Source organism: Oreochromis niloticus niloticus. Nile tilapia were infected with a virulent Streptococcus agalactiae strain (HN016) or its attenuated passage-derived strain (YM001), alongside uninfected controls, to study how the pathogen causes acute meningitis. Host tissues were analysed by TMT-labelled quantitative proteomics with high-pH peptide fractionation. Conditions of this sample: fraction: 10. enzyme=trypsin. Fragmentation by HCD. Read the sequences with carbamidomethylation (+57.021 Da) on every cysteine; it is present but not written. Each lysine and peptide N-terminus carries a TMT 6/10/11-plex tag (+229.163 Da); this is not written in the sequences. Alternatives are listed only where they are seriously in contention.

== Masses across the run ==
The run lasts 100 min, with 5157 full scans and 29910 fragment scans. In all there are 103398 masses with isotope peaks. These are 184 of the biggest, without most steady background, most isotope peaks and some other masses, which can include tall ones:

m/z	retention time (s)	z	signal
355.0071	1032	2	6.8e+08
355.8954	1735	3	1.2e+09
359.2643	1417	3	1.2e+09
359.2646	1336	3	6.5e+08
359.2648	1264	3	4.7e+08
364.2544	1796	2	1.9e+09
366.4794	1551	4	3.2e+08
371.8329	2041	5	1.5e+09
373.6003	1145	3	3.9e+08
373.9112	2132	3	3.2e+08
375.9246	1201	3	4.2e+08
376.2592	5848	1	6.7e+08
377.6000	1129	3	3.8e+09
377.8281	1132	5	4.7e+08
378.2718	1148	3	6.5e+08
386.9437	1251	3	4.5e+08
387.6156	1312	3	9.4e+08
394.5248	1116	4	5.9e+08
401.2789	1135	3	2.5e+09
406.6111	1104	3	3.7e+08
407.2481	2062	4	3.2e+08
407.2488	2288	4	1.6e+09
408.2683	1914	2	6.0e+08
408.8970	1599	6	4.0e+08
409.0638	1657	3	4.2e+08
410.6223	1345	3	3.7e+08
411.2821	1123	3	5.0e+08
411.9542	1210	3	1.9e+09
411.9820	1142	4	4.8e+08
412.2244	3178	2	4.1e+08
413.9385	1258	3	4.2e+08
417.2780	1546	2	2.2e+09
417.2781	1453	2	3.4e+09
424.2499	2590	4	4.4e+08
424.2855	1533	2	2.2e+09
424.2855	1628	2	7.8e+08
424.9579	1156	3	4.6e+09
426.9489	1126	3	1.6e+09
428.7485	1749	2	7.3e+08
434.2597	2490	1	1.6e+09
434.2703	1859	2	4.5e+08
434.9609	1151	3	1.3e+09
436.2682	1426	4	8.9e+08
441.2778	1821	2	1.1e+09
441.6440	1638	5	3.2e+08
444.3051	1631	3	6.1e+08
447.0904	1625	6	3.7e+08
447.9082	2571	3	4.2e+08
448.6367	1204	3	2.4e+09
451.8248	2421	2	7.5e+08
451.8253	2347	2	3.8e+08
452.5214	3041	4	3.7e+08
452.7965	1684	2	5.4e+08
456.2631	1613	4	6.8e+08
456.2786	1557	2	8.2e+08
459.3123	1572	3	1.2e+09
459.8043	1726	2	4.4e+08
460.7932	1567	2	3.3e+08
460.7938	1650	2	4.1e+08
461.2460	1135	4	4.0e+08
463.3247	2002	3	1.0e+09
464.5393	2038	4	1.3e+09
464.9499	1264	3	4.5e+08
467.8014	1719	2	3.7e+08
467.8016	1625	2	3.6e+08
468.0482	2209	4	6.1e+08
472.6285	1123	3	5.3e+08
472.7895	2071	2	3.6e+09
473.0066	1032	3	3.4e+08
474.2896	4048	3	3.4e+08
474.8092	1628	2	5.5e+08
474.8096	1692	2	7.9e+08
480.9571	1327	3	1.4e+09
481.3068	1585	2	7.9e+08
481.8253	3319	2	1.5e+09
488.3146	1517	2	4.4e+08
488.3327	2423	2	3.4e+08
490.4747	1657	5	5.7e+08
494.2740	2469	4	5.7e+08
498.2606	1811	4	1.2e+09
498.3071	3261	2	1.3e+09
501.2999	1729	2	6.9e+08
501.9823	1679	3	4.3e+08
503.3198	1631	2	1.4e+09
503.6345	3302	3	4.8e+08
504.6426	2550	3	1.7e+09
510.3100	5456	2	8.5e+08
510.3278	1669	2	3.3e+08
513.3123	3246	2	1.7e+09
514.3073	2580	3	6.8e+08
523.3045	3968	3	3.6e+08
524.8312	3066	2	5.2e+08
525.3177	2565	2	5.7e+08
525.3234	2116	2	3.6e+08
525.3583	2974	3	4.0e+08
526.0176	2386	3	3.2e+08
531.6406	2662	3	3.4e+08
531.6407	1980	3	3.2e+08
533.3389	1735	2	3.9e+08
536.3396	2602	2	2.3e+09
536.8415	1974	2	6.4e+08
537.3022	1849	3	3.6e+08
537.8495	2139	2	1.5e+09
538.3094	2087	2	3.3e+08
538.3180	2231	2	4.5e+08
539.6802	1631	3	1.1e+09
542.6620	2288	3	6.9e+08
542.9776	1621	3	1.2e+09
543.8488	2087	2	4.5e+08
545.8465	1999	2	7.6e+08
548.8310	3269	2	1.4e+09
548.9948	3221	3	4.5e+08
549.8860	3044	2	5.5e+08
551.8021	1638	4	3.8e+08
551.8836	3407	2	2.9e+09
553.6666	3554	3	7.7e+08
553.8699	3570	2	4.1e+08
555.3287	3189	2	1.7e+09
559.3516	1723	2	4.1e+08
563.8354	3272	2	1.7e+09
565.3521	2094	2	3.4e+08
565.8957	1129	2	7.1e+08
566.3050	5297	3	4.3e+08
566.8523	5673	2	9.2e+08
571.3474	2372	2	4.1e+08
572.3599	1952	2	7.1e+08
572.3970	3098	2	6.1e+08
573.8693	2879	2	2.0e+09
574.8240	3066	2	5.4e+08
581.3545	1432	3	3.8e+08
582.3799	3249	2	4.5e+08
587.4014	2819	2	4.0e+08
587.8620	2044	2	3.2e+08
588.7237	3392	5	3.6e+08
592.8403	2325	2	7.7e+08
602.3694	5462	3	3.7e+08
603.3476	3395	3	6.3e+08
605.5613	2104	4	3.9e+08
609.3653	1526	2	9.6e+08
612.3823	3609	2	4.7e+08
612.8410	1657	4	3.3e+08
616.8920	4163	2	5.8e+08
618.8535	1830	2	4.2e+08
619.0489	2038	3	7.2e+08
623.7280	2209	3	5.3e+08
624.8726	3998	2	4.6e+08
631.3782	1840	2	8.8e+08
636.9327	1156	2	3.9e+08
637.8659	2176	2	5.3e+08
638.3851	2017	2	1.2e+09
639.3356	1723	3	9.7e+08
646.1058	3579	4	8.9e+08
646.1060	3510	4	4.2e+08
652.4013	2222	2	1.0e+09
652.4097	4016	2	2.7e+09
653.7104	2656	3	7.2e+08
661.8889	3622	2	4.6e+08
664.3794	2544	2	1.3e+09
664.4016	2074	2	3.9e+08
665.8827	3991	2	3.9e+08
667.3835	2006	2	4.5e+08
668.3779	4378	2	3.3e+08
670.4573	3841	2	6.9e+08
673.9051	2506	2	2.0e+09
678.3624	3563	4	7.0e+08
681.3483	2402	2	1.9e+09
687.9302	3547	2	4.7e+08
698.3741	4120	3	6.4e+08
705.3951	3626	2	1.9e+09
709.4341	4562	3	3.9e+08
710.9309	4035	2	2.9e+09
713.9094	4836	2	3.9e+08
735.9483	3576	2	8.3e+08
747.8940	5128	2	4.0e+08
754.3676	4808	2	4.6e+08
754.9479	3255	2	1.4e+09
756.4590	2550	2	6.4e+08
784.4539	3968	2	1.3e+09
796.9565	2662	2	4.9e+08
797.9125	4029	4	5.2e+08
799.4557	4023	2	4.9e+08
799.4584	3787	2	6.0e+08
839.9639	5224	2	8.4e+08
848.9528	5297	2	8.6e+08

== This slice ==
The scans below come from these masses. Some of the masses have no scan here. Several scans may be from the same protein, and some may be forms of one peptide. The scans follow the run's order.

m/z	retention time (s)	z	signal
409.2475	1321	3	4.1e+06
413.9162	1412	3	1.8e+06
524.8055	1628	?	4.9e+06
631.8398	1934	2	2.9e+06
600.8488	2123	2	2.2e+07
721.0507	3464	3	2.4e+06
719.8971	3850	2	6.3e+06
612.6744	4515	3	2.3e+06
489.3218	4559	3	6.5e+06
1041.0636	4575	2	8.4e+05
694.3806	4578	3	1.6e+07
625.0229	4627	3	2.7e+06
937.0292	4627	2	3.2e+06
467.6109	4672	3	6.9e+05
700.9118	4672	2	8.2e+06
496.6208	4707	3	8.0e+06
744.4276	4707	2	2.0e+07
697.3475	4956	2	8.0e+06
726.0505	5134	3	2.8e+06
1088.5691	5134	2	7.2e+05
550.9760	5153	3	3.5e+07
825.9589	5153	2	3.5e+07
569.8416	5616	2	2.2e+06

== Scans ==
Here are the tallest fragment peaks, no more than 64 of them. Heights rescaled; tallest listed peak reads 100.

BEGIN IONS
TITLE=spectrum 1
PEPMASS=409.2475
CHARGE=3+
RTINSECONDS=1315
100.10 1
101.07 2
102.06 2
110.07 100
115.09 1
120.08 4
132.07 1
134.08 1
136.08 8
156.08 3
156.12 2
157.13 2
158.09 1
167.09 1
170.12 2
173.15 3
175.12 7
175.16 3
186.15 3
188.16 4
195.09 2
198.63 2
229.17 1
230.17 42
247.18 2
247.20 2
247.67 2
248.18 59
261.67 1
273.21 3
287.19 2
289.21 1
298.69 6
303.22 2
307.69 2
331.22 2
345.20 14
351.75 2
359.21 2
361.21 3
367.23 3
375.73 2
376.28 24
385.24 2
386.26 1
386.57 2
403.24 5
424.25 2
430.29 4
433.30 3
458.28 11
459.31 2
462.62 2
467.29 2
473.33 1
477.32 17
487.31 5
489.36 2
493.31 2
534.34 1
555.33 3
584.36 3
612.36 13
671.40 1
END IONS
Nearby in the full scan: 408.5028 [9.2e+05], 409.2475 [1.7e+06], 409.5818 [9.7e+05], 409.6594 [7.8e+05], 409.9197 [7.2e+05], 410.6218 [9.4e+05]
Identified fragments: 376.28 (y1 +K), 477.32 (y2 +T), 307.69 (y3 2+ +H), 671.40 (y4 +G), 345.20 (b1 +D), 458.28 (b2 +L), 555.33 (b3 +P), 612.36 (b4 +G), 459.31 (y2-H2O), 298.69 (y3-H2O 2+), 375.73 (y5-H2O 2+), 430.29 (a2), 584.36 (a4), 403.24 (prec-H2O 3+), 167.09 (internal-GH-CO), 195.09 (internal-GH), 110.07 (immonium H), 230.17 (intact tag)
Top candidate: DLPGHTK 0.90

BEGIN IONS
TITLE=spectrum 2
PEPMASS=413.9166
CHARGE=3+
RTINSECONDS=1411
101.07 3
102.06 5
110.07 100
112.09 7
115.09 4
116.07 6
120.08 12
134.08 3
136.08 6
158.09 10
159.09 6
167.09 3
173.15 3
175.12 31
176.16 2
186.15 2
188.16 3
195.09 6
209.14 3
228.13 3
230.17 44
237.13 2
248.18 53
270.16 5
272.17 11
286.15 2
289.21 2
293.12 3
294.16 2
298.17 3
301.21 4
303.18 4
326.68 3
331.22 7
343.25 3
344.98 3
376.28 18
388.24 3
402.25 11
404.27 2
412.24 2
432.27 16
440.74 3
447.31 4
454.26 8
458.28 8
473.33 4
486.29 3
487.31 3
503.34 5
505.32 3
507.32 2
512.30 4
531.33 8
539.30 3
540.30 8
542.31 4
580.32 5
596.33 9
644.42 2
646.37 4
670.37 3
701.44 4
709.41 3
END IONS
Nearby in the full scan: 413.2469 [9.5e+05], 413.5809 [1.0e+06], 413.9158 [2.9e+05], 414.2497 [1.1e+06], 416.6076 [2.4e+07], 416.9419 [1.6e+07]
Identified fragments: 175.12 (y1 +R), 303.18 (y2 +Q), 402.25 (y3 +V), 539.30 (y4 +H), 270.16 (y4 2+), 596.33 (y5 +G), 709.41 (y6 +L), 331.22 (b1 +T), 432.27 (b2 +T), 531.33 (b3 +V), 644.42 (b4 +L), 701.44 (b5 +G), 158.09 (y1-NH3), 286.15 (y2-NH3), 404.27 (a2), 503.34 (a3), 167.09 (internal-GH-CO), 195.09 (internal-GH), 209.14 (internal-HV-CO), 228.13 (internal-VQ), 237.13 (internal-HV), 294.16 (internal-GHV), 101.07 (immonium Q), 110.07 (immonium H), 112.09 (immonium R-NH3), 230.17 (intact tag)
Top candidate: TTVLGHVQR 0.99

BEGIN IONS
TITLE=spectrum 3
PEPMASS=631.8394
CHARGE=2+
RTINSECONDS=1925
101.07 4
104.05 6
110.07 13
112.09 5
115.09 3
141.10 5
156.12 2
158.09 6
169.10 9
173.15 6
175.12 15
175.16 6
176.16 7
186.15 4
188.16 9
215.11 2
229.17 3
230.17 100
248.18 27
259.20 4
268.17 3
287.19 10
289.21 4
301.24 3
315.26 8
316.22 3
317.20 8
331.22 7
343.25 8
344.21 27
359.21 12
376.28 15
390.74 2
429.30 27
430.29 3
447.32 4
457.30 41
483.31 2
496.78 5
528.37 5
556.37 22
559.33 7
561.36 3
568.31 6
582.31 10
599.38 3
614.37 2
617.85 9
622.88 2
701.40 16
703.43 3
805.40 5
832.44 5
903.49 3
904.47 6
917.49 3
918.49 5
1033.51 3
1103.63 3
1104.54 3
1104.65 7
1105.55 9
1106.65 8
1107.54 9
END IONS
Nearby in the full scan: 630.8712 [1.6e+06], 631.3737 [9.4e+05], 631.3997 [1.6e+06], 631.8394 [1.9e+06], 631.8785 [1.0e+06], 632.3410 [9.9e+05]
Identified fragments: 175.12 (y1 +R), 805.40 (y8), 904.47 (y9 +V), 359.21 (b1 +E), 559.33 (b3 +VT), 701.40 (b5 +AA), 832.44 (b6 +M), 903.49 (b7 +A), 158.09 (y1-NH3), 215.11 (y2-NH3), 331.22 (a1), 430.29 (a2), 101.07 (immonium Q), 104.05 (immonium M), 112.09 (immonium R-NH3), 230.17 (intact tag)
Top candidate: EVTAAMAQGR 0.95

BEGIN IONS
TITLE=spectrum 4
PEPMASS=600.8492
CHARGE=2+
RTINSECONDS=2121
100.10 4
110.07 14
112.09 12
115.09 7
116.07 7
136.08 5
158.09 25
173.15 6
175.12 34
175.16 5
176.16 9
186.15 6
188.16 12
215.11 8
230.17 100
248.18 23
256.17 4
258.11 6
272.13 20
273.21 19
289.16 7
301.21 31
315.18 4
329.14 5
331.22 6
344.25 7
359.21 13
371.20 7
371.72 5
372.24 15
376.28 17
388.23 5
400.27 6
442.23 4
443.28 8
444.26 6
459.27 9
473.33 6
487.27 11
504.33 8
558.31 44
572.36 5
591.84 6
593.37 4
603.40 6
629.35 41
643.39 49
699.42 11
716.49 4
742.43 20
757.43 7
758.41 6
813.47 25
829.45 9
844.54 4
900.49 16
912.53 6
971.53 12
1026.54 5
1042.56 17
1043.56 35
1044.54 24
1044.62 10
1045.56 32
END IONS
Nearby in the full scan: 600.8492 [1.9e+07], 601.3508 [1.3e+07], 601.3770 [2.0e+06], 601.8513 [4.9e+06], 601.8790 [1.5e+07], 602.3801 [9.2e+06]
Identified fragments: 175.12 (y1 +R), 289.16 (y3 +GG), 388.23 (y4 +V), 459.27 (y5 +A), 572.36 (y6 +I), 643.39 (y7 +A), 758.41 (y8 +D), 829.45 (y9 +A), 900.49 (y10 +A), 301.21 (b1 +A), 372.24 (b2 +A), 443.28 (b3 +A), 558.31 (b4 +D), 629.35 (b5 +A), 742.43 (b6 +I), 813.47 (b7 +A), 912.53 (b8 +V), 158.09 (y1-NH3), 215.11 (y2-NH3), 272.13 (y3-NH3), 371.20 (y4-NH3), 273.21 (a1), 344.25 (a2), 591.84 (prec-H2O 2+), 256.17 (internal-AIA), 258.11 (internal-AAD), 329.14 (internal-AADA), 112.09 (immonium R-NH3), 230.17 (intact tag)
Top candidate: AAADAIAVGGR 0.99

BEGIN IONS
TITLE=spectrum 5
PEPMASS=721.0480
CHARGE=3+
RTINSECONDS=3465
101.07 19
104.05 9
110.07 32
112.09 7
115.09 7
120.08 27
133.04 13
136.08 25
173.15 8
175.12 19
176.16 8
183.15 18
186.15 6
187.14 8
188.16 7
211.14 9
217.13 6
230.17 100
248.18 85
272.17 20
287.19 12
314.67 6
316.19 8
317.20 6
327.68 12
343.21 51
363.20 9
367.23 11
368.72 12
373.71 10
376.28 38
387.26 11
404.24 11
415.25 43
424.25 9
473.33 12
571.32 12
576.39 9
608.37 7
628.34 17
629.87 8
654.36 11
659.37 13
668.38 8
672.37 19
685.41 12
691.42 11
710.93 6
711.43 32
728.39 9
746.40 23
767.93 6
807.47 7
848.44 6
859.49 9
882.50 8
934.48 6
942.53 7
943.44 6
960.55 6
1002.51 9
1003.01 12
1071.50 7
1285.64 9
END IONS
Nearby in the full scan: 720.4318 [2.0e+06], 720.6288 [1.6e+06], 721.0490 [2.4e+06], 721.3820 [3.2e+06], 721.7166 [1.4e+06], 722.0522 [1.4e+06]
Identified fragments: 175.12 (y1 +R), 272.17 (y2 +P), 685.41 (y6), 343.21 (y6 2+), 287.19 (b1 +G), 415.25 (b2 +Q), 659.37 (b4 +PF), 746.40 (b5 +S), 859.49 (b6 +I), 668.38 (y6-NH3), 943.44 (y8-NH3), 1071.50 (y9-NH3), 1285.64 (y11-NH3), 728.39 (b5-H2O), 942.53 (b7-H2O), 387.26 (a2), 101.07 (immonium Q), 112.09 (immonium R-NH3), 120.08 (immonium F), 133.04 (immonium C(cam)), 230.17 (intact tag)
Top candidate: GQPFSITLQCN[Deamidated]GSLRPR 0.99

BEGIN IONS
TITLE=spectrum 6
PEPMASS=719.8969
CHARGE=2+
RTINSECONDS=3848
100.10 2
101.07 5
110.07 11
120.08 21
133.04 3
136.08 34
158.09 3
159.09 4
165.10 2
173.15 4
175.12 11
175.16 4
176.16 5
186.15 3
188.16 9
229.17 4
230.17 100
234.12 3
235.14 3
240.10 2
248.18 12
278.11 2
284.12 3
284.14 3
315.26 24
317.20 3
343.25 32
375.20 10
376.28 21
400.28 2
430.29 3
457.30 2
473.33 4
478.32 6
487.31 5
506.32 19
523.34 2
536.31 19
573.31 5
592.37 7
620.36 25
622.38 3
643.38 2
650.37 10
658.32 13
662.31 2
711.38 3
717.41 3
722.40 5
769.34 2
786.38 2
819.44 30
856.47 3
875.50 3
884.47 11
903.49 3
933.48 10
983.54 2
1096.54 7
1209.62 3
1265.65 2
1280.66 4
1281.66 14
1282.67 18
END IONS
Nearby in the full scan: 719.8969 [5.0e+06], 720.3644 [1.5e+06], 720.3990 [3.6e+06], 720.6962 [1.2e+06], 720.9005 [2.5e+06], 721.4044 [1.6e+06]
Identified fragments: 376.28 (y1 +K), 536.31 (y2 +C), 819.44 (y4 +PW), 933.48 (y5 +N), 1096.54 (y6 +Y), 343.25 (b1 +L), 506.32 (b2 +Y), 620.36 (b3 +N), 717.41 (b4 +P), 903.49 (b5 +W), 315.26 (a1), 478.32 (a2), 592.37 (a3), 875.50 (a5), 711.38 (prec-NH3 2+), 278.11 (internal-YN), 284.14 (internal-PW), 133.04 (immonium C(cam)), 136.08 (immonium Y), 159.09 (immonium W), 230.17 (intact tag)
Top candidate: LYNPWCK 0.99

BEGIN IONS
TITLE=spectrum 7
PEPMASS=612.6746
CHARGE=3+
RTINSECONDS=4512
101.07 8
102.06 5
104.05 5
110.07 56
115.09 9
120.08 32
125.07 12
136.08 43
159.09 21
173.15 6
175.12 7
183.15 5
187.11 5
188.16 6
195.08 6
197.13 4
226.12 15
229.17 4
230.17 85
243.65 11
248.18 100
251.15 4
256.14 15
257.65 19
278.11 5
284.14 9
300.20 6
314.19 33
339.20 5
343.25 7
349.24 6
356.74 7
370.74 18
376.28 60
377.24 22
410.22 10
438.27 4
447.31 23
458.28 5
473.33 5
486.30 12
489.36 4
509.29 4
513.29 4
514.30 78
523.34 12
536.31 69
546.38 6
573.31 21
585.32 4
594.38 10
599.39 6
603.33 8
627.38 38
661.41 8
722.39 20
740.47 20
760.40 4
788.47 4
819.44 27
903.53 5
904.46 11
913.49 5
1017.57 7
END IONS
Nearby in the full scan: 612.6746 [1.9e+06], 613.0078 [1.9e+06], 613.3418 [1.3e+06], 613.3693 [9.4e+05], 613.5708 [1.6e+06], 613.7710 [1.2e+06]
Against scan 6, this peptide measures about 397.22 Da heavier. The peaks in common include that scan's y1, y2 and y4. Shifted by that mass: scan 6's b1 to 740.47 (b4 here), b2 to 903.53 (b5 here), b3 to 1017.57 (b6 here).
Identified fragments: 376.28 (y1 +K), 536.31 (y2 +C), 722.39 (y3 +W), 819.44 (y4 +P), 410.22 (y4 2+), 377.24 (b1 +F), 514.30 (b2 +H), 257.65 (b2 2+), 627.38 (b3 +L), 314.19 (b3 2+), 740.47 (b4 +L), 370.74 (b4 2+), 903.53 (b5 +Y), 1017.57 (b6 +N), 509.29 (b6 2+), 349.24 (a1), 486.30 (a2), 599.39 (a3), 251.15 (internal-HL), 256.14 (internal-PW-CO), 278.11 (internal-YN), 284.14 (internal-PW), 110.07 (immonium H), 120.08 (immonium F), 136.08 (immonium Y), 159.09 (immonium W), 230.17 (intact tag)
Top candidate: FHLLYNPWCK 0.99

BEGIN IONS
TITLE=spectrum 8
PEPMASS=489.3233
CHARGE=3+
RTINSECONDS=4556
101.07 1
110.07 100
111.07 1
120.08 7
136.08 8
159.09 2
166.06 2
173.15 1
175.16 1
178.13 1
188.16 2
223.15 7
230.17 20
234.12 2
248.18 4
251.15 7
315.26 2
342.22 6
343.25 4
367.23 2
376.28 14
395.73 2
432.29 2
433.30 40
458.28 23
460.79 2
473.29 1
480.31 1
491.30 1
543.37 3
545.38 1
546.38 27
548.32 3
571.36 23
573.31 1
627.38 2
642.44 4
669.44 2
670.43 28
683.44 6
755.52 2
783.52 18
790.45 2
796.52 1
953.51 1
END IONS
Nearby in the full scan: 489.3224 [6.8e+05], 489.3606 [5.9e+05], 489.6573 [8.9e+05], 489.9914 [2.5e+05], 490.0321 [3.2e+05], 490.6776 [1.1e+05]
Identified fragments: 376.28 (y1 +K), 433.30 (y2 +G), 546.38 (y3 +L), 683.44 (y4 +H), 342.22 (y4 2+), 796.52 (y5 +L), 343.25 (b1 +L), 458.28 (b2 +D), 571.36 (b3 +L), 670.43 (b4 +V), 783.52 (b5 +L), 460.79 (b6 2+ +H), 315.26 (a1), 543.37 (a3), 642.44 (a4), 755.52 (a5), 223.15 (internal-LH-CO), 251.15 (internal-LH), 110.07 (immonium H), 230.17 (intact tag)
Top candidate: LDLVLHLGK 0.99

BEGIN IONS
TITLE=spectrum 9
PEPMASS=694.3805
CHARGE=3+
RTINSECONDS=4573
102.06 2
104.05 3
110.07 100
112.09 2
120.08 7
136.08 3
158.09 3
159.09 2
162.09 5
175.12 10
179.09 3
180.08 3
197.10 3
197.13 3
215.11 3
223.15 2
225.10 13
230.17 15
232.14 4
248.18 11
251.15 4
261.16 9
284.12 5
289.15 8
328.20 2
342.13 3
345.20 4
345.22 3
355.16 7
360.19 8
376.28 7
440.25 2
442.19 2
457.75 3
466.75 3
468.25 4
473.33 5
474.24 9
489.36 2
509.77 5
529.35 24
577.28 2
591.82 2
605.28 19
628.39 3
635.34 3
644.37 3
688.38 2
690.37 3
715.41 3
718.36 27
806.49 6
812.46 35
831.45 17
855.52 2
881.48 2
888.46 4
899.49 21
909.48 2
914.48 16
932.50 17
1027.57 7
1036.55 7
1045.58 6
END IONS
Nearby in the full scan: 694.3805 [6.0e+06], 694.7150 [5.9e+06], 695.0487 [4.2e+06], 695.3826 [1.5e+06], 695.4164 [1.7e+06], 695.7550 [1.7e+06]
Identified fragments: 175.12 (y1 +R), 232.14 (y2 +G), 345.22 (y3 +I), 529.35 (y5 +AI), 644.37 (y6 +D), 715.41 (y7 +A), 812.46 (y8 +P), 899.49 (y9 +S), 1036.55 (y10 +H), 345.20 (b1 +D), 474.24 (b2 +E), 605.28 (b3 +M), 718.36 (b4 +L), 831.45 (b5 +L), 932.50 (b6 +T), 1045.58 (b7 +L), 591.82 (b8 2+ +H), 635.34 (b9 2+ +S), 158.09 (y1-NH3), 215.11 (y2-NH3), 328.20 (y3-NH3), 881.48 (y9-H2O), 509.77 (y10-H2O 2+), 914.48 (b6-H2O), 1027.57 (b7-H2O), 577.28 (a3), 690.37 (a4), 688.38 (prec-H2O 3+), 197.10 (internal-HS-CO), 223.15 (internal-LH-CO), 225.10 (internal-HS), 251.15 (internal-LH), 284.12 (internal-PAD), 355.16 (internal-PADA), 468.25 (internal-PADAI), 102.06 (immonium E), 104.05 (immonium M), 110.07 (immonium H), 112.09 (immonium R-NH3), 230.17 (intact tag)
Top candidate: DEMLLTLHSPADAIIGR 0.99

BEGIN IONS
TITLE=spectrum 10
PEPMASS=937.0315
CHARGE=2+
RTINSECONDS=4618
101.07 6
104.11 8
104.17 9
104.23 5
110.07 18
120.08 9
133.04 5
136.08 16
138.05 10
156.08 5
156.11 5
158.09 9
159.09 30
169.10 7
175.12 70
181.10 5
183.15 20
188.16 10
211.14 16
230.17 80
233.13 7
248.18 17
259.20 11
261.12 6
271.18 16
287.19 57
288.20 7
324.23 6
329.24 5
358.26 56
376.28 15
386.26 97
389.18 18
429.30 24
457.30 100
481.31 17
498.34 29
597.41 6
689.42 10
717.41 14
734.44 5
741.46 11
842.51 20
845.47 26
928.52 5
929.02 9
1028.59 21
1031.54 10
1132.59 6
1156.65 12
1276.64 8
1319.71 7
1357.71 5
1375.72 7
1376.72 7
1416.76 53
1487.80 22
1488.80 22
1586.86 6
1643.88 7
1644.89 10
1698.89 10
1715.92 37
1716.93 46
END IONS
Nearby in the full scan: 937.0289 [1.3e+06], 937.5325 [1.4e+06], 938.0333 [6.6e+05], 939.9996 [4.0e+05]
Identified fragments: 175.12 (y1 +R), 288.20 (y2 +L), 498.34 (y4 +PI), 597.41 (y5 +V), 741.46 (y7 +GS), 842.51 (y8 +T), 1028.59 (y9 +W), 1156.65 (y10 +Q), 1319.71 (y11 +Y), 1416.76 (y12 +P), 1487.80 (y13 +A), 1586.86 (y14 +V), 287.19 (b1 +G), 386.26 (b2 +V), 457.30 (b3 +A), 717.41 (b5 +PY), 845.47 (b6 +Q), 1031.54 (b7 +W), 1132.59 (b8 +T), 1276.64 (b10 +GS), 1375.72 (b11 +V), 158.09 (y1-NH3), 271.18 (y2-NH3), 481.31 (y4-NH3), 1357.71 (b11-H2O), 259.20 (a1), 358.26 (a2), 429.30 (a3), 689.42 (a5), 928.52 (prec-NH3 2+), 169.10 (internal-AP), 183.15 (internal-PI-CO), 211.14 (internal-PI), 233.13 (internal-PY-CO), 261.12 (internal-PY), 324.23 (internal-PIL), 389.18 (internal-PYQ), 101.07 (immonium Q), 136.08 (immonium Y), 159.09 (immonium W), 230.17 (intact tag), 929.02 (prec-NH3 2+ M+1), 1376.72 (b11 M+1), 1488.80 (y13 M+1)
Top candidate: GVAPYQWTGSVPILR 0.99

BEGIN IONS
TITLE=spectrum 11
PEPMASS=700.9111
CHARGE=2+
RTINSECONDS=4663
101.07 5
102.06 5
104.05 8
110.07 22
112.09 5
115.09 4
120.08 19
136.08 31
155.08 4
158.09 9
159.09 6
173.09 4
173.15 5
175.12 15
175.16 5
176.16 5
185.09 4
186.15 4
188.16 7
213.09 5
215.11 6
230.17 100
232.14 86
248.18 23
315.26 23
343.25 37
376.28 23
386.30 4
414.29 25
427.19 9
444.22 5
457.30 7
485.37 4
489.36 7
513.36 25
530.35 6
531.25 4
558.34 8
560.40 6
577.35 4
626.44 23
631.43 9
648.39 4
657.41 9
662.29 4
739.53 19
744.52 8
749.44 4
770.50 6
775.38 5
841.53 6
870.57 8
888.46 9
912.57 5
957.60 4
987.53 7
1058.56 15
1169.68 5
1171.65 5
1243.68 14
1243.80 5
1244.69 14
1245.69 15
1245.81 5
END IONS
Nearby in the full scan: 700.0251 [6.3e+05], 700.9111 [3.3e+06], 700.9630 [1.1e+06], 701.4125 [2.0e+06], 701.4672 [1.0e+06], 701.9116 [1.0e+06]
Identified fragments: 175.12 (y1 +R), 232.14 (y2 +G), 444.22 (y4 +PD), 531.25 (y5 +S), 662.29 (y6 +M), 775.38 (y7 +L), 888.46 (y8 +L), 987.53 (y9 +V), 1058.56 (y10 +A), 343.25 (b1 +L), 414.29 (b2 +A), 513.36 (b3 +V), 626.44 (b4 +L), 739.53 (b5 +L), 870.57 (b6 +M), 957.60 (b7 +S), 1169.68 (b9 +PD), 158.09 (y1-NH3), 215.11 (y2-NH3), 427.19 (y4-NH3), 315.26 (a1), 386.30 (a2), 485.37 (a3), 185.09 (internal-SP), 213.09 (internal-PD), 104.05 (immonium M), 112.09 (immonium R-NH3), 230.17 (intact tag)
Top candidate: LAVLLMSPDGR 0.99

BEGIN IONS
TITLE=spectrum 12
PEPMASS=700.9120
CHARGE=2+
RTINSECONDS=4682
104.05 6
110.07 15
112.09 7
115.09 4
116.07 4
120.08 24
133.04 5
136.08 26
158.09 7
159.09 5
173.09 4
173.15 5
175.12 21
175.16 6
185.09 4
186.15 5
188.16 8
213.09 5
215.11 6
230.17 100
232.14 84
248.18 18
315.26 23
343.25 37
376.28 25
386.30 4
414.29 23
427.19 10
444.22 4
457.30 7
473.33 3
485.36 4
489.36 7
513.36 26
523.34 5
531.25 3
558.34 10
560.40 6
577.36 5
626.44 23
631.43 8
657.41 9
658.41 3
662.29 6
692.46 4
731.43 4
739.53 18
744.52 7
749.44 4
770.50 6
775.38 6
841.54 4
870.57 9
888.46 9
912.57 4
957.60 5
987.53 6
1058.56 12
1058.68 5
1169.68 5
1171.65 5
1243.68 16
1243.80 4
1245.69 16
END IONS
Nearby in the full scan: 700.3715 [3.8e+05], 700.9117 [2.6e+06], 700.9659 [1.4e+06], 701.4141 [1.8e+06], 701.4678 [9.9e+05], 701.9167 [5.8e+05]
Same precursor as scan 11 and at about the same time. The peaks in common include that scan's y2, y4, y5, y6, y7, y8, y9 and y10.
Identified fragments: 175.12 (y1 +R), 232.14 (y2 +G), 444.22 (y4 +PD), 531.25 (y5 +S), 662.29 (y6 +M), 775.38 (y7 +L), 888.46 (y8 +L), 987.53 (y9 +V), 1058.56 (y10 +A), 343.25 (b1 +L), 414.29 (b2 +A), 513.36 (b3 +V), 626.44 (b4 +L), 739.53 (b5 +L), 870.57 (b6 +M), 957.60 (b7 +S), 1169.68 (b9 +PD), 158.09 (y1-NH3), 215.11 (y2-NH3), 427.19 (y4-NH3), 315.26 (a1), 386.30 (a2), 485.36 (a3), 185.09 (internal-SP), 213.09 (internal-PD), 104.05 (immonium M), 112.09 (immonium R-NH3), 230.17 (intact tag)
Top candidate: LAVLLMSPDGR 0.99

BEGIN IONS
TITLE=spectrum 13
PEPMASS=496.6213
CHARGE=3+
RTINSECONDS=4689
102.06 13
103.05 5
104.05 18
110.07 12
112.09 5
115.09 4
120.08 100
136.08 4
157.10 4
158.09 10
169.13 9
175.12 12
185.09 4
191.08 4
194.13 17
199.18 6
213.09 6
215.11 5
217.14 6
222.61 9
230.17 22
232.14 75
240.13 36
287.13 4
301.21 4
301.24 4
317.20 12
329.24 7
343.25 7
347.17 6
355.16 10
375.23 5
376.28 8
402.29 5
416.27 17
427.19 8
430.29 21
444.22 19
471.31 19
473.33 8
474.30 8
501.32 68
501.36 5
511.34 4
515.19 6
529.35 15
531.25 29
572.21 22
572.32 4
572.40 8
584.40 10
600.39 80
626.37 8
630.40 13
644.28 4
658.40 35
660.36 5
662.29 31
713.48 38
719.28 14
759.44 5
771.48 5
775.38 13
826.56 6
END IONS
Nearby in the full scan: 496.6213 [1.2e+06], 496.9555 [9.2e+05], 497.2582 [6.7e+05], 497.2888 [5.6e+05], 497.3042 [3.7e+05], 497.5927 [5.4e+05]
Relative to scan 12, the neutral mass is about 87.03 Da heavier. The peaks in common include scan 12's y1, y2, y4, y5, y6 and y7. Moved by the same mass: that scan's b1 to 430.29 (b2 here), b2 to 501.32 (b3 here), b3 to 600.39 (b4 here), b4 to 713.48 (b5 here), b5 to 826.56 (b6 here).
Identified fragments: 175.12 (y1 +R), 232.14 (y2 +G), 347.17 (y3 +D), 444.22 (y4 +P), 222.61 (y4 2+), 531.25 (y5 +S), 662.29 (y6 +M), 775.38 (y7 +L), 317.20 (b1 +S), 430.29 (b2 +L), 501.32 (b3 +A), 600.39 (b4 +V), 713.48 (b5 +L), 826.56 (b6 +L), 158.09 (y1-NH3), 215.11 (y2-NH3), 427.19 (y4-NH3), 644.28 (y6-H2O), 402.29 (a2), 473.33 (a3), 572.40 (a4), 157.10 (internal-SP-CO), 185.09 (internal-SP), 213.09 (internal-PD), 104.05 (immonium M), 112.09 (immonium R-NH3), 230.17 (intact tag)
Top candidate: SLAVLLMSPDGR 0.99

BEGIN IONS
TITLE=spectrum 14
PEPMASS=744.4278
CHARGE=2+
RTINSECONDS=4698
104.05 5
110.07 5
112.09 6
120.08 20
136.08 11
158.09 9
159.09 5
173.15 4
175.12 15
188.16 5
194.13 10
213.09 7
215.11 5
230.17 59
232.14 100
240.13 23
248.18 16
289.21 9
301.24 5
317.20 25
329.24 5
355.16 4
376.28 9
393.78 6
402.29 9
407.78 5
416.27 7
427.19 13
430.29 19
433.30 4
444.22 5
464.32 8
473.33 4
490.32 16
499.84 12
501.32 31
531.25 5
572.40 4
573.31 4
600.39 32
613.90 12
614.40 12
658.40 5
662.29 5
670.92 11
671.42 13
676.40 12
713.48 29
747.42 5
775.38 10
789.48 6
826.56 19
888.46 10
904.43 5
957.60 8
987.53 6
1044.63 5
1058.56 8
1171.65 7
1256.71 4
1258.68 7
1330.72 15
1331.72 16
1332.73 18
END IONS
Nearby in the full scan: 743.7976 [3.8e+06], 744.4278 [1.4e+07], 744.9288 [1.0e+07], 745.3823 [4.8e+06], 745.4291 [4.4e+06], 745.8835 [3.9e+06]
Same neutral mass as scan 13, in a different charge state and at about the same time. The peaks in common include scan 13's b5, b6, y1, y2, y4, y5, y6 and y7.
Identified fragments: 175.12 (y1 +R), 232.14 (y2 +G), 444.22 (y4 +PD), 531.25 (y5 +S), 662.29 (y6 +M), 775.38 (y7 +L), 888.46 (y8 +L), 987.53 (y9 +V), 1058.56 (y10 +A), 1171.65 (y11 +L), 317.20 (b1 +S), 430.29 (b2 +L), 501.32 (b3 +A), 600.39 (b4 +V), 713.48 (b5 +L), 826.56 (b6 +L), 957.60 (b7 +M), 1044.63 (b8 +S), 1256.71 (b10 +PD), 158.09 (y1-NH3), 215.11 (y2-NH3), 427.19 (y4-NH3), 289.21 (a1), 402.29 (a2), 473.33 (a3), 572.40 (a4), 213.09 (internal-PD), 104.05 (immonium M), 112.09 (immonium R-NH3), 230.17 (intact tag)
Top candidate: SLAVLLMSPDGR 0.99

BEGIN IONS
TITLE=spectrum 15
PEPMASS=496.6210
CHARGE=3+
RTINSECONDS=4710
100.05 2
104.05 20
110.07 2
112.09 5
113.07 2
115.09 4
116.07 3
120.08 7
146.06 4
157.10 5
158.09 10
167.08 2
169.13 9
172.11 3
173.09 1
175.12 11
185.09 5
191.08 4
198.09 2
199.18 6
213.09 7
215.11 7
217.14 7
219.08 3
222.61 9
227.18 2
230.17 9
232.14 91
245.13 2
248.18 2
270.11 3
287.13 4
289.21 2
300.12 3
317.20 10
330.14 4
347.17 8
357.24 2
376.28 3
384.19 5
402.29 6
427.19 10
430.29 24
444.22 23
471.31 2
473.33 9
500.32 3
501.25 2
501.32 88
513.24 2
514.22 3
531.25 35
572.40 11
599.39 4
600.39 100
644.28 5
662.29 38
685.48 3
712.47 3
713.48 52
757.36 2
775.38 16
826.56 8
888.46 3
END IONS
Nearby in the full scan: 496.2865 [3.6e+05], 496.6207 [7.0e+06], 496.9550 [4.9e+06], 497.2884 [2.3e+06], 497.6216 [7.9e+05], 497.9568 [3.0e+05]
The same neutral mass as scan 14, at another charge and at about the same time. Recurring here: scan 14's b6, y1, y2, y4, y5, y6, y7 and y8.
Identified fragments: 175.12 (y1 +R), 232.14 (y2 +G), 347.17 (y3 +D), 444.22 (y4 +P), 222.61 (y4 2+), 531.25 (y5 +S), 662.29 (y6 +M), 775.38 (y7 +L), 888.46 (y8 +L), 317.20 (b1 +S), 430.29 (b2 +L), 501.32 (b3 +A), 600.39 (b4 +V), 713.48 (b5 +L), 826.56 (b6 +L), 158.09 (y1-NH3), 215.11 (y2-NH3), 330.14 (y3-NH3), 427.19 (y4-NH3), 513.24 (y5-H2O), 514.22 (y5-NH3), 644.28 (y6-H2O), 757.36 (y7-H2O), 289.21 (a1), 402.29 (a2), 473.33 (a3), 572.40 (a4), 685.48 (a5), 157.10 (internal-SP-CO), 167.08 (internal-SP-H2O), 185.09 (internal-SP), 191.08 (internal-MS-CO), 199.18 (internal-LL-CO), 213.09 (internal-PD), 217.14 (internal-LM-CO), 219.08 (internal-MS), 227.18 (internal-LL), 245.13 (internal-LM), 270.11 (internal-PDG), 300.12 (internal-SPD), 104.05 (immonium M), 112.09 (immonium R-NH3), 230.17 (intact tag)
Top candidate: SLAVLLMSPDGR 0.99

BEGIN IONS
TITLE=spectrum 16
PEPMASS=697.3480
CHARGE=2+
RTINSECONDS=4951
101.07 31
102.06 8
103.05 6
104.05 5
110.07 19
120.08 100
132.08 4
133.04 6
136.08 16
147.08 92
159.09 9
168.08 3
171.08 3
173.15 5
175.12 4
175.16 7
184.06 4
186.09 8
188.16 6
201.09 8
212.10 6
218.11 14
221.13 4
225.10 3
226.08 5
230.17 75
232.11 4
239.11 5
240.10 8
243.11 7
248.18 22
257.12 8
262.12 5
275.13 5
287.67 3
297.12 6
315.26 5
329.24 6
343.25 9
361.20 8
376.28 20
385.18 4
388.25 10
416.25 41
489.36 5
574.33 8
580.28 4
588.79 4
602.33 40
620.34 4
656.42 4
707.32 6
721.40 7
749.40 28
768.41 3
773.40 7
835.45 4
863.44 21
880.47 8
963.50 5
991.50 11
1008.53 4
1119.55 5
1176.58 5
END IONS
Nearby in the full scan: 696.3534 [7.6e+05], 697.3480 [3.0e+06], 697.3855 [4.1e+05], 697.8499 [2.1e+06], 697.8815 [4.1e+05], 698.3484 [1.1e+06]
Identified fragments: 147.08 (y1 +Q), 218.11 (y2 +A), 275.13 (y3 +G), 416.25 (b1 +W), 602.33 (b2 +W), 749.40 (b3 +F), 863.44 (b4 +N), 991.50 (b5 +Q), 1119.55 (b6 +Q), 1176.58 (b7 +G), 201.09 (y2-NH3), 257.12 (y3-H2O), 385.18 (y4-H2O), 388.25 (a1), 574.33 (a2), 721.40 (a3), 835.45 (a4), 963.50 (a5), 186.09 (internal-QG), 243.11 (internal-NQ), 262.12 (internal-FN), 101.07 (immonium Q), 120.08 (immonium F), 159.09 (immonium W), 230.17 (intact tag)
Top candidate: WWFNQQGAQ 0.99

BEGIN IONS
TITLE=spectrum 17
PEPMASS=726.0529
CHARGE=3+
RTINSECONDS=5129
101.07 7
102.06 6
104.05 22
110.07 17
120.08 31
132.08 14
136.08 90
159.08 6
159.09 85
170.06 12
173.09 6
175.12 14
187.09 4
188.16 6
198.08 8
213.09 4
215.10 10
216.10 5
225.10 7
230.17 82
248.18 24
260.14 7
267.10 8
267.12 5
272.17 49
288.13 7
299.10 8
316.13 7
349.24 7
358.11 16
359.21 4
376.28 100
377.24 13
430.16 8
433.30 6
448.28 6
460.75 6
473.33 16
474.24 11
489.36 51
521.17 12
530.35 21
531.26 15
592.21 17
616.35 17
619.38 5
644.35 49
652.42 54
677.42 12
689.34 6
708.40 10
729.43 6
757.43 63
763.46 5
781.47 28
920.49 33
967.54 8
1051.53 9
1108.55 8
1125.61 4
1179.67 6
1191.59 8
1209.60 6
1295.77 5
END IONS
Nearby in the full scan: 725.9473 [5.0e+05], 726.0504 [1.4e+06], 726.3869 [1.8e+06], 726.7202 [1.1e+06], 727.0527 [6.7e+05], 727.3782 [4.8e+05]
Identified fragments: 376.28 (y1 +K), 489.36 (y2 +I), 652.42 (y3 +Y), 781.47 (y4 +E), 967.54 (y5 +W), 1125.61 (y7 +GT), 359.21 (b1 +E), 474.24 (b2 +D), 531.26 (b3 +G), 644.35 (b4 +I), 757.43 (b5 +I), 920.49 (b6 +Y), 1051.53 (b7 +M), 1108.55 (b8 +G), 1209.60 (b9 +T), 763.46 (y4-H2O), 1191.59 (b9-H2O), 616.35 (a4), 729.43 (a5), 159.08 (internal-GT), 288.13 (internal-TW), 316.13 (internal-WE), 102.06 (immonium E), 104.05 (immonium M), 136.08 (immonium Y), 159.09 (immonium W), 230.17 (intact tag)
Top candidate: EDGIIYMGTWEYIK 0.99

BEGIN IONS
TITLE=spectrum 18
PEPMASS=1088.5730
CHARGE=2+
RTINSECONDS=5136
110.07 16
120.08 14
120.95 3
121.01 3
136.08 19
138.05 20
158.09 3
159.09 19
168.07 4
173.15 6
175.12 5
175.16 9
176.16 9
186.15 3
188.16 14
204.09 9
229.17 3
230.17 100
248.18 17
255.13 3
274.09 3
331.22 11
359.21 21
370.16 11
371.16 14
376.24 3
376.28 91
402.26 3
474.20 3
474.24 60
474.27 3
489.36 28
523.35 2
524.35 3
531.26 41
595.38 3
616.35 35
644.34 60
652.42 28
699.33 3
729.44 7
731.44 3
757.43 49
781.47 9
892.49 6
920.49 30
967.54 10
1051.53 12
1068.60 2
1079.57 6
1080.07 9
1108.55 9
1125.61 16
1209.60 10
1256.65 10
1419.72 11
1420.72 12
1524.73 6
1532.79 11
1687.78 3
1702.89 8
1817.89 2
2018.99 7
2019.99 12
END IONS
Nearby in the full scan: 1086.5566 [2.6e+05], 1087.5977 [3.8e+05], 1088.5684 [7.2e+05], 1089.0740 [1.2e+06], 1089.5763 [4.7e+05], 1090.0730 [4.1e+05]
Same neutral mass as scan 17, at another charge and at about the same time. Recurring here: that scan's b8, b9, y1, y2, y3, y4, y5 and y7.
Identified fragments: 376.28 (y1 +K), 489.36 (y2 +I), 652.42 (y3 +Y), 781.47 (y4 +E), 967.54 (y5 +W), 1068.60 (y6 +T), 1125.61 (y7 +G), 1256.65 (y8 +M), 1419.72 (y9 +Y), 1532.79 (y10 +I), 1702.89 (y12 +GI), 359.21 (b1 +E), 474.24 (b2 +D), 531.26 (b3 +G), 644.34 (b4 +I), 757.43 (b5 +I), 920.49 (b6 +Y), 1051.53 (b7 +M), 1108.55 (b8 +G), 1209.60 (b9 +T), 1524.73 (b11 +WE), 1687.78 (b12 +Y), 331.22 (a1), 616.35 (a4), 729.44 (a5), 892.49 (a6), 1079.57 (prec-H2O 2+), 1080.07 (prec-NH3 2+), 136.08 (immonium Y), 159.09 (immonium W), 230.17 (intact tag), 1420.72 (y9 M+1)
Top candidate: EDGIIYMGTWEYIK 0.99

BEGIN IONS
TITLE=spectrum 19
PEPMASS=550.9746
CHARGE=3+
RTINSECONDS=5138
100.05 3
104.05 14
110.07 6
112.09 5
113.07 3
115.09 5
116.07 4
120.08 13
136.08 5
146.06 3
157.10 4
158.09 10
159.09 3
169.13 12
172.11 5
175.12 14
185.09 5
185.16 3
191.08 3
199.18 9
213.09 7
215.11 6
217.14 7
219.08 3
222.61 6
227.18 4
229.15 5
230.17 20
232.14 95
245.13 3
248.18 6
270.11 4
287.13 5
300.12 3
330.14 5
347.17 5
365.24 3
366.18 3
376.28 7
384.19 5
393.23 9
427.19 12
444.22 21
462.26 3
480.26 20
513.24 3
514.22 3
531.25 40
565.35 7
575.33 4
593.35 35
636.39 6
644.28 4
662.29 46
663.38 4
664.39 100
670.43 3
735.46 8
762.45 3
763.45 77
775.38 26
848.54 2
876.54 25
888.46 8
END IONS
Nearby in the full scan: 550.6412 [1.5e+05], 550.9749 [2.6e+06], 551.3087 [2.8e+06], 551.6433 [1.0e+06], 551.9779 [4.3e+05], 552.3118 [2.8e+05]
Compared with scan 13, this peptide measures about 163.06 Da heavier. Recurring here: that scan's y1, y2, y3, y4, y4 2+, y5, y6 and y7. Moved by the same mass: scan 13's b1 to 480.26 (b2 here), b2 to 593.35 (b3 here), b3 to 664.39 (b4 here), b4 to 763.45 (b5 here), b5 to 876.54 (b6 here).
Identified fragments: 175.12 (y1 +R), 232.14 (y2 +G), 347.17 (y3 +D), 444.22 (y4 +P), 222.61 (y4 2+), 531.25 (y5 +S), 662.29 (y6 +M), 775.38 (y7 +L), 888.46 (y8 +L), 393.23 (b1 +Y), 480.26 (b2 +S), 593.35 (b3 +L), 664.39 (b4 +A), 763.45 (b5 +V), 876.54 (b6 +L), 158.09 (y1-NH3), 215.11 (y2-NH3), 330.14 (y3-NH3), 427.19 (y4-NH3), 513.24 (y5-H2O), 514.22 (y5-NH3), 644.28 (y6-H2O), 462.26 (b2-H2O), 575.33 (b3-H2O), 365.24 (a1), 565.35 (a3), 636.39 (a4), 735.46 (a5), 848.54 (a6), 157.10 (internal-SP-CO), 185.09 (internal-SP), 191.08 (internal-MS-CO), 199.18 (internal-LL-CO), 213.09 (internal-PD), 217.14 (internal-LM-CO), 219.08 (internal-MS), 227.18 (internal-LL), 245.13 (internal-LM), 270.11 (internal-PDG), 300.12 (internal-SPD), 104.05 (immonium M), 112.09 (immonium R-NH3), 136.08 (immonium Y), 230.17 (intact tag)
Top candidate: YSLAVLLMSPDGR 0.99

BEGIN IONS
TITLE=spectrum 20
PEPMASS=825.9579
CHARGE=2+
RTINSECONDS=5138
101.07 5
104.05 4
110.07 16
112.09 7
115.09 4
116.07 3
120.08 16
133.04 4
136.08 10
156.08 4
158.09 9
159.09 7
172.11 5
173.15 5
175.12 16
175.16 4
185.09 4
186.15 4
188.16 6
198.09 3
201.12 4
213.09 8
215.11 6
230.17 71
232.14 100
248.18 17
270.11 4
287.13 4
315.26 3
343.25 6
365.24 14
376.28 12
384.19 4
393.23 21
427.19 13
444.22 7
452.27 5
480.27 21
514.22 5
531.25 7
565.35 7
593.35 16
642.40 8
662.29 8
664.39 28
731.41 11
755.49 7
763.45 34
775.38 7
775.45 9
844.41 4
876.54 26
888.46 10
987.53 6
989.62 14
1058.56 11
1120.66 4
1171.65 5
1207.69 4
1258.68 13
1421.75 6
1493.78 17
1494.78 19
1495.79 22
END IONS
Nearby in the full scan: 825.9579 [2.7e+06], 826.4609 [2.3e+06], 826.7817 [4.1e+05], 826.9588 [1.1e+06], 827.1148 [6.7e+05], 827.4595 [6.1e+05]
Same neutral mass as scan 19, in a different charge state and at about the same time. Shared peaks include that scan's b6, y1, y2, y4, y5, y6, y7 and y8.
Identified fragments: 175.12 (y1 +R), 232.14 (y2 +G), 444.22 (y4 +PD), 531.25 (y5 +S), 662.29 (y6 +M), 775.38 (y7 +L), 888.46 (y8 +L), 987.53 (y9 +V), 1058.56 (y10 +A), 1171.65 (y11 +L), 1258.68 (y12 +S), 393.23 (b1 +Y), 480.27 (b2 +S), 593.35 (b3 +L), 664.39 (b4 +A), 763.45 (b5 +V), 876.54 (b6 +L), 989.62 (b7 +L), 1120.66 (b8 +M), 1207.69 (b9 +S), 158.09 (y1-NH3), 215.11 (y2-NH3), 427.19 (y4-NH3), 514.22 (y5-NH3), 365.24 (a1), 452.27 (a2), 565.35 (a3), 185.09 (internal-SP), 201.12 (internal-SL), 213.09 (internal-PD), 270.11 (internal-PDG), 104.05 (immonium M), 112.09 (immonium R-NH3), 136.08 (immonium Y), 230.17 (intact tag)
Top candidate: YSLAVLLMSPDGR 0.99

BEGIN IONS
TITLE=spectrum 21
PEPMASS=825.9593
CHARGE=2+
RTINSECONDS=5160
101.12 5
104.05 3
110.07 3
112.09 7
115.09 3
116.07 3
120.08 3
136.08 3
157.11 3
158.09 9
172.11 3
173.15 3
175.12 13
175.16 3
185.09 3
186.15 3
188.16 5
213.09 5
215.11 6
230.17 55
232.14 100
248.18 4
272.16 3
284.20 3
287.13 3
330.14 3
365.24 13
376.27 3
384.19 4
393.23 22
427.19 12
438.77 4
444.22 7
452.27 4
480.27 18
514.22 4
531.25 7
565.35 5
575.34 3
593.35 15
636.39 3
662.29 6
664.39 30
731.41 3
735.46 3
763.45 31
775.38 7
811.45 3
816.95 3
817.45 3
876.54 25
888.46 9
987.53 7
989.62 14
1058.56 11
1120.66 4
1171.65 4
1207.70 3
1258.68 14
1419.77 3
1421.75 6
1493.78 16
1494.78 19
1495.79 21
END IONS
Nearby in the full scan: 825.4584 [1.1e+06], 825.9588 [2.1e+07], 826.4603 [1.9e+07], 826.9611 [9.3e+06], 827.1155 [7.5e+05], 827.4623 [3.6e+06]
Same neutral mass as scan 19, in a different charge state and at about the same time. The peaks in common include that scan's b6, y1, y2, y4, y5, y6, y7 and y8.
Identified fragments: 175.12 (y1 +R), 232.14 (y2 +G), 444.22 (y4 +PD), 531.25 (y5 +S), 662.29 (y6 +M), 775.38 (y7 +L), 888.46 (y8 +L), 987.53 (y9 +V), 1058.56 (y10 +A), 1171.65 (y11 +L), 1258.68 (y12 +S), 393.23 (b1 +Y), 480.27 (b2 +S), 593.35 (b3 +L), 664.39 (b4 +A), 763.45 (b5 +V), 876.54 (b6 +L), 989.62 (b7 +L), 1120.66 (b8 +M), 1207.70 (b9 +S), 1419.77 (b11 +PD), 157.11 (y1-H2O), 158.09 (y1-NH3), 215.11 (y2-NH3), 330.14 (y3-NH3), 427.19 (y4-NH3), 514.22 (y5-NH3), 575.34 (b3-H2O), 365.24 (a1), 452.27 (a2), 565.35 (a3), 636.39 (a4), 735.46 (a5), 816.95 (prec-H2O 2+), 185.09 (internal-SP), 213.09 (internal-PD), 272.16 (internal-SLA), 284.20 (internal-LAV), 104.05 (immonium M), 112.09 (immonium R-NH3), 136.08 (immonium Y), 230.17 (intact tag), 817.45 (prec-H2O 2+ M+1)
Top candidate: YSLAVLLMSPDGR 0.99

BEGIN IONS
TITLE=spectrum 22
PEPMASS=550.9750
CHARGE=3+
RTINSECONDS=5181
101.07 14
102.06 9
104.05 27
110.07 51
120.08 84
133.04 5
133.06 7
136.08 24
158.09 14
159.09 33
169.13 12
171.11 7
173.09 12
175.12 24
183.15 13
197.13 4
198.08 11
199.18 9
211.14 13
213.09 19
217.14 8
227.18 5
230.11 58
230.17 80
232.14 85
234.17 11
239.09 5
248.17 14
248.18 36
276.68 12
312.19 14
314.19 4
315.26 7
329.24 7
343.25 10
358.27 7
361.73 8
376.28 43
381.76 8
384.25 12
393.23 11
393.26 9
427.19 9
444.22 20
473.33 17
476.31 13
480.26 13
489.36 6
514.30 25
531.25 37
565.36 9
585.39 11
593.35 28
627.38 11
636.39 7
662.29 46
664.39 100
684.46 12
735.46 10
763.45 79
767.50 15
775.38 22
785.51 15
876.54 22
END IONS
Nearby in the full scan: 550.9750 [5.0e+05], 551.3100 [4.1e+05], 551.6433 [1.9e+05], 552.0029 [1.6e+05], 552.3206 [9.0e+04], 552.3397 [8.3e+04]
Same neutral mass as scan 21, in a different charge state and at about the same time. The peaks in common include that scan's b5, b6, y1, y2, y4, y5, y6 and y7.
Identified fragments: 175.12 (y1 +R), 232.14 (y2 +G), 444.22 (y4 +PD), 531.25 (y5 +S), 662.29 (y6 +M), 775.38 (y7 +L), 393.23 (b1 +Y), 480.26 (b2 +S), 593.35 (b3 +L), 664.39 (b4 +A), 763.45 (b5 +V), 876.54 (b6 +L), 158.09 (y1-NH3), 427.19 (y4-NH3), 565.36 (a3), 636.39 (a4), 735.46 (a5), 171.11 (internal-AV), 199.18 (internal-LL-CO), 213.09 (internal-PD), 227.18 (internal-LL), 104.05 (immonium M), 136.08 (immonium Y), 230.17 (intact tag)
Top candidate: YSLAVLLMSPDGR 0.99

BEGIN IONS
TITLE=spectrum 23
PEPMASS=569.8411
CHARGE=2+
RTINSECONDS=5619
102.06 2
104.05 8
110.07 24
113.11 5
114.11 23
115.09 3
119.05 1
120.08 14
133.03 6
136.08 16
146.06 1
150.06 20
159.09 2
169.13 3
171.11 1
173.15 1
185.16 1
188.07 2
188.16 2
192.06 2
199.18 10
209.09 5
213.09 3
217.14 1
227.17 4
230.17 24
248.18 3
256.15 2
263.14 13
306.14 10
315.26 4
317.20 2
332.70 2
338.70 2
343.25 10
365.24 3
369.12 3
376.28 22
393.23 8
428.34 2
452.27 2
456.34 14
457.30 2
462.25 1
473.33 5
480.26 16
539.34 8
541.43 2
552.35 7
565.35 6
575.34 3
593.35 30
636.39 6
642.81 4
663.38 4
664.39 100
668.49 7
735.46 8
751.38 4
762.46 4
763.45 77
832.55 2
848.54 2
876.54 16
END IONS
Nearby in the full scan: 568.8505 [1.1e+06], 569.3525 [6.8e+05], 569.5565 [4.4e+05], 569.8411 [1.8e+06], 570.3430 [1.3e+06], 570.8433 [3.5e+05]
Against scan 20, the neutral mass is about 512.23 Da lighter. Shared peaks include scan 20's b1, b2, b3, b4, b5 and b6. Moved by the same mass: that scan's y6 to 150.06 (y1 here), y7 to 263.14 (y2 here).
Identified fragments: 150.06 (y1 +M), 263.14 (y2 +L), 393.23 (b1 +Y), 480.26 (b2 +S), 593.35 (b3 +L), 664.39 (b4 +A), 763.45 (b5 +V), 876.54 (b6 +L), 462.25 (b2-H2O), 575.34 (b3-H2O), 365.24 (a1), 452.27 (a2), 565.35 (a3), 636.39 (a4), 735.46 (a5), 848.54 (a6), 171.11 (internal-AV), 199.18 (internal-LL-CO), 227.17 (internal-LL), 104.05 (immonium M), 136.08 (immonium Y), 230.17 (intact tag)
Top candidate: YSLAVLLM 0.99

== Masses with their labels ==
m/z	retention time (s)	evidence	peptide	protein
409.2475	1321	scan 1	DLPGHTK	CWC15
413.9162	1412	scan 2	TTVLGHVQR	PFKM
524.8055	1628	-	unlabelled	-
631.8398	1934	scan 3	EVTAAMAQGR	PFKM
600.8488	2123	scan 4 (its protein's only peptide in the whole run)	AAADAIAVGGR	TBCB (rests on one peptide)
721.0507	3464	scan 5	GQPFSITLQCN[Deamidated]GSLRPR	protein-glutamine gamma-glutamyltransferase (A0A669DW50)
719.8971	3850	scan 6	LYNPWCK	protein-glutamine gamma-glutamyltransferase (A0A669DW50)
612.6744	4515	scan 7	FHLLYNPWCK	protein-glutamine gamma-glutamyltransferase (A0A669DW50)
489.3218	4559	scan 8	LDLVLHLGK	protein-glutamine gamma-glutamyltransferase (A0A669DW50)
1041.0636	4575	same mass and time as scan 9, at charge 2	DEMLLTLHSPADAIIGR	protein-glutamine gamma-glutamyltransferase (A0A669DW50)
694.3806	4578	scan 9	DEMLLTLHSPADAIIGR	protein-glutamine gamma-glutamyltransferase (A0A669DW50)
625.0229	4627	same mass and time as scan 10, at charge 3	GVAPYQWTGSVPILR	protein-glutamine gamma-glutamyltransferase (A0A669DW50)
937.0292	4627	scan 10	GVAPYQWTGSVPILR	protein-glutamine gamma-glutamyltransferase (A0A669DW50)
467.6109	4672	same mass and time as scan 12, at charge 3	LAVLLMSPDGR	protein-glutamine gamma-glutamyltransferase (A0A669DW50)
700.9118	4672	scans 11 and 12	LAVLLMSPDGR	protein-glutamine gamma-glutamyltransferase (A0A669DW50)
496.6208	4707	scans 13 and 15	SLAVLLMSPDGR	protein-glutamine gamma-glutamyltransferase (A0A669DW50)
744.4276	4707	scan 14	SLAVLLMSPDGR	protein-glutamine gamma-glutamyltransferase (A0A669DW50)
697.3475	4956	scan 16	WWFNQQGAQ	protein-glutamine gamma-glutamyltransferase (A0A669DW50)
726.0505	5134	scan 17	EDGIIYMGTWEYIK	protein-glutamine gamma-glutamyltransferase (A0A669DW50)
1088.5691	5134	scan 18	EDGIIYMGTWEYIK	protein-glutamine gamma-glutamyltransferase (A0A669DW50)
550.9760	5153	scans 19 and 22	YSLAVLLMSPDGR	protein-glutamine gamma-glutamyltransferase (A0A669DW50)
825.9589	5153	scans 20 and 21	YSLAVLLMSPDGR	protein-glutamine gamma-glutamyltransferase (A0A669DW50)
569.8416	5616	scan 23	YSLAVLLM	protein-glutamine gamma-glutamyltransferase (A0A669DW50)

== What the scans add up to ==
- Scans 2 and 3: 2 peptides of ATP-dependent 6-phosphofructokinase (PFKM, A0A669CBE2). These scans cover residues 295-303 and 359-368 of its 784 residues.
- Scans 5, 6, 7, 8, 9, 10, 11, 12, 13, 14, 15, 16, 17, 18, 19, 20, 21, 22 and 23: 12 peptides of protein-glutamine gamma-glutamyltransferase (LOC100534558, A0A669DW50). These scans cover residues 55-71, 74-82, 100-138, 148-157, 176-189 and 261-275 of its 746 residues.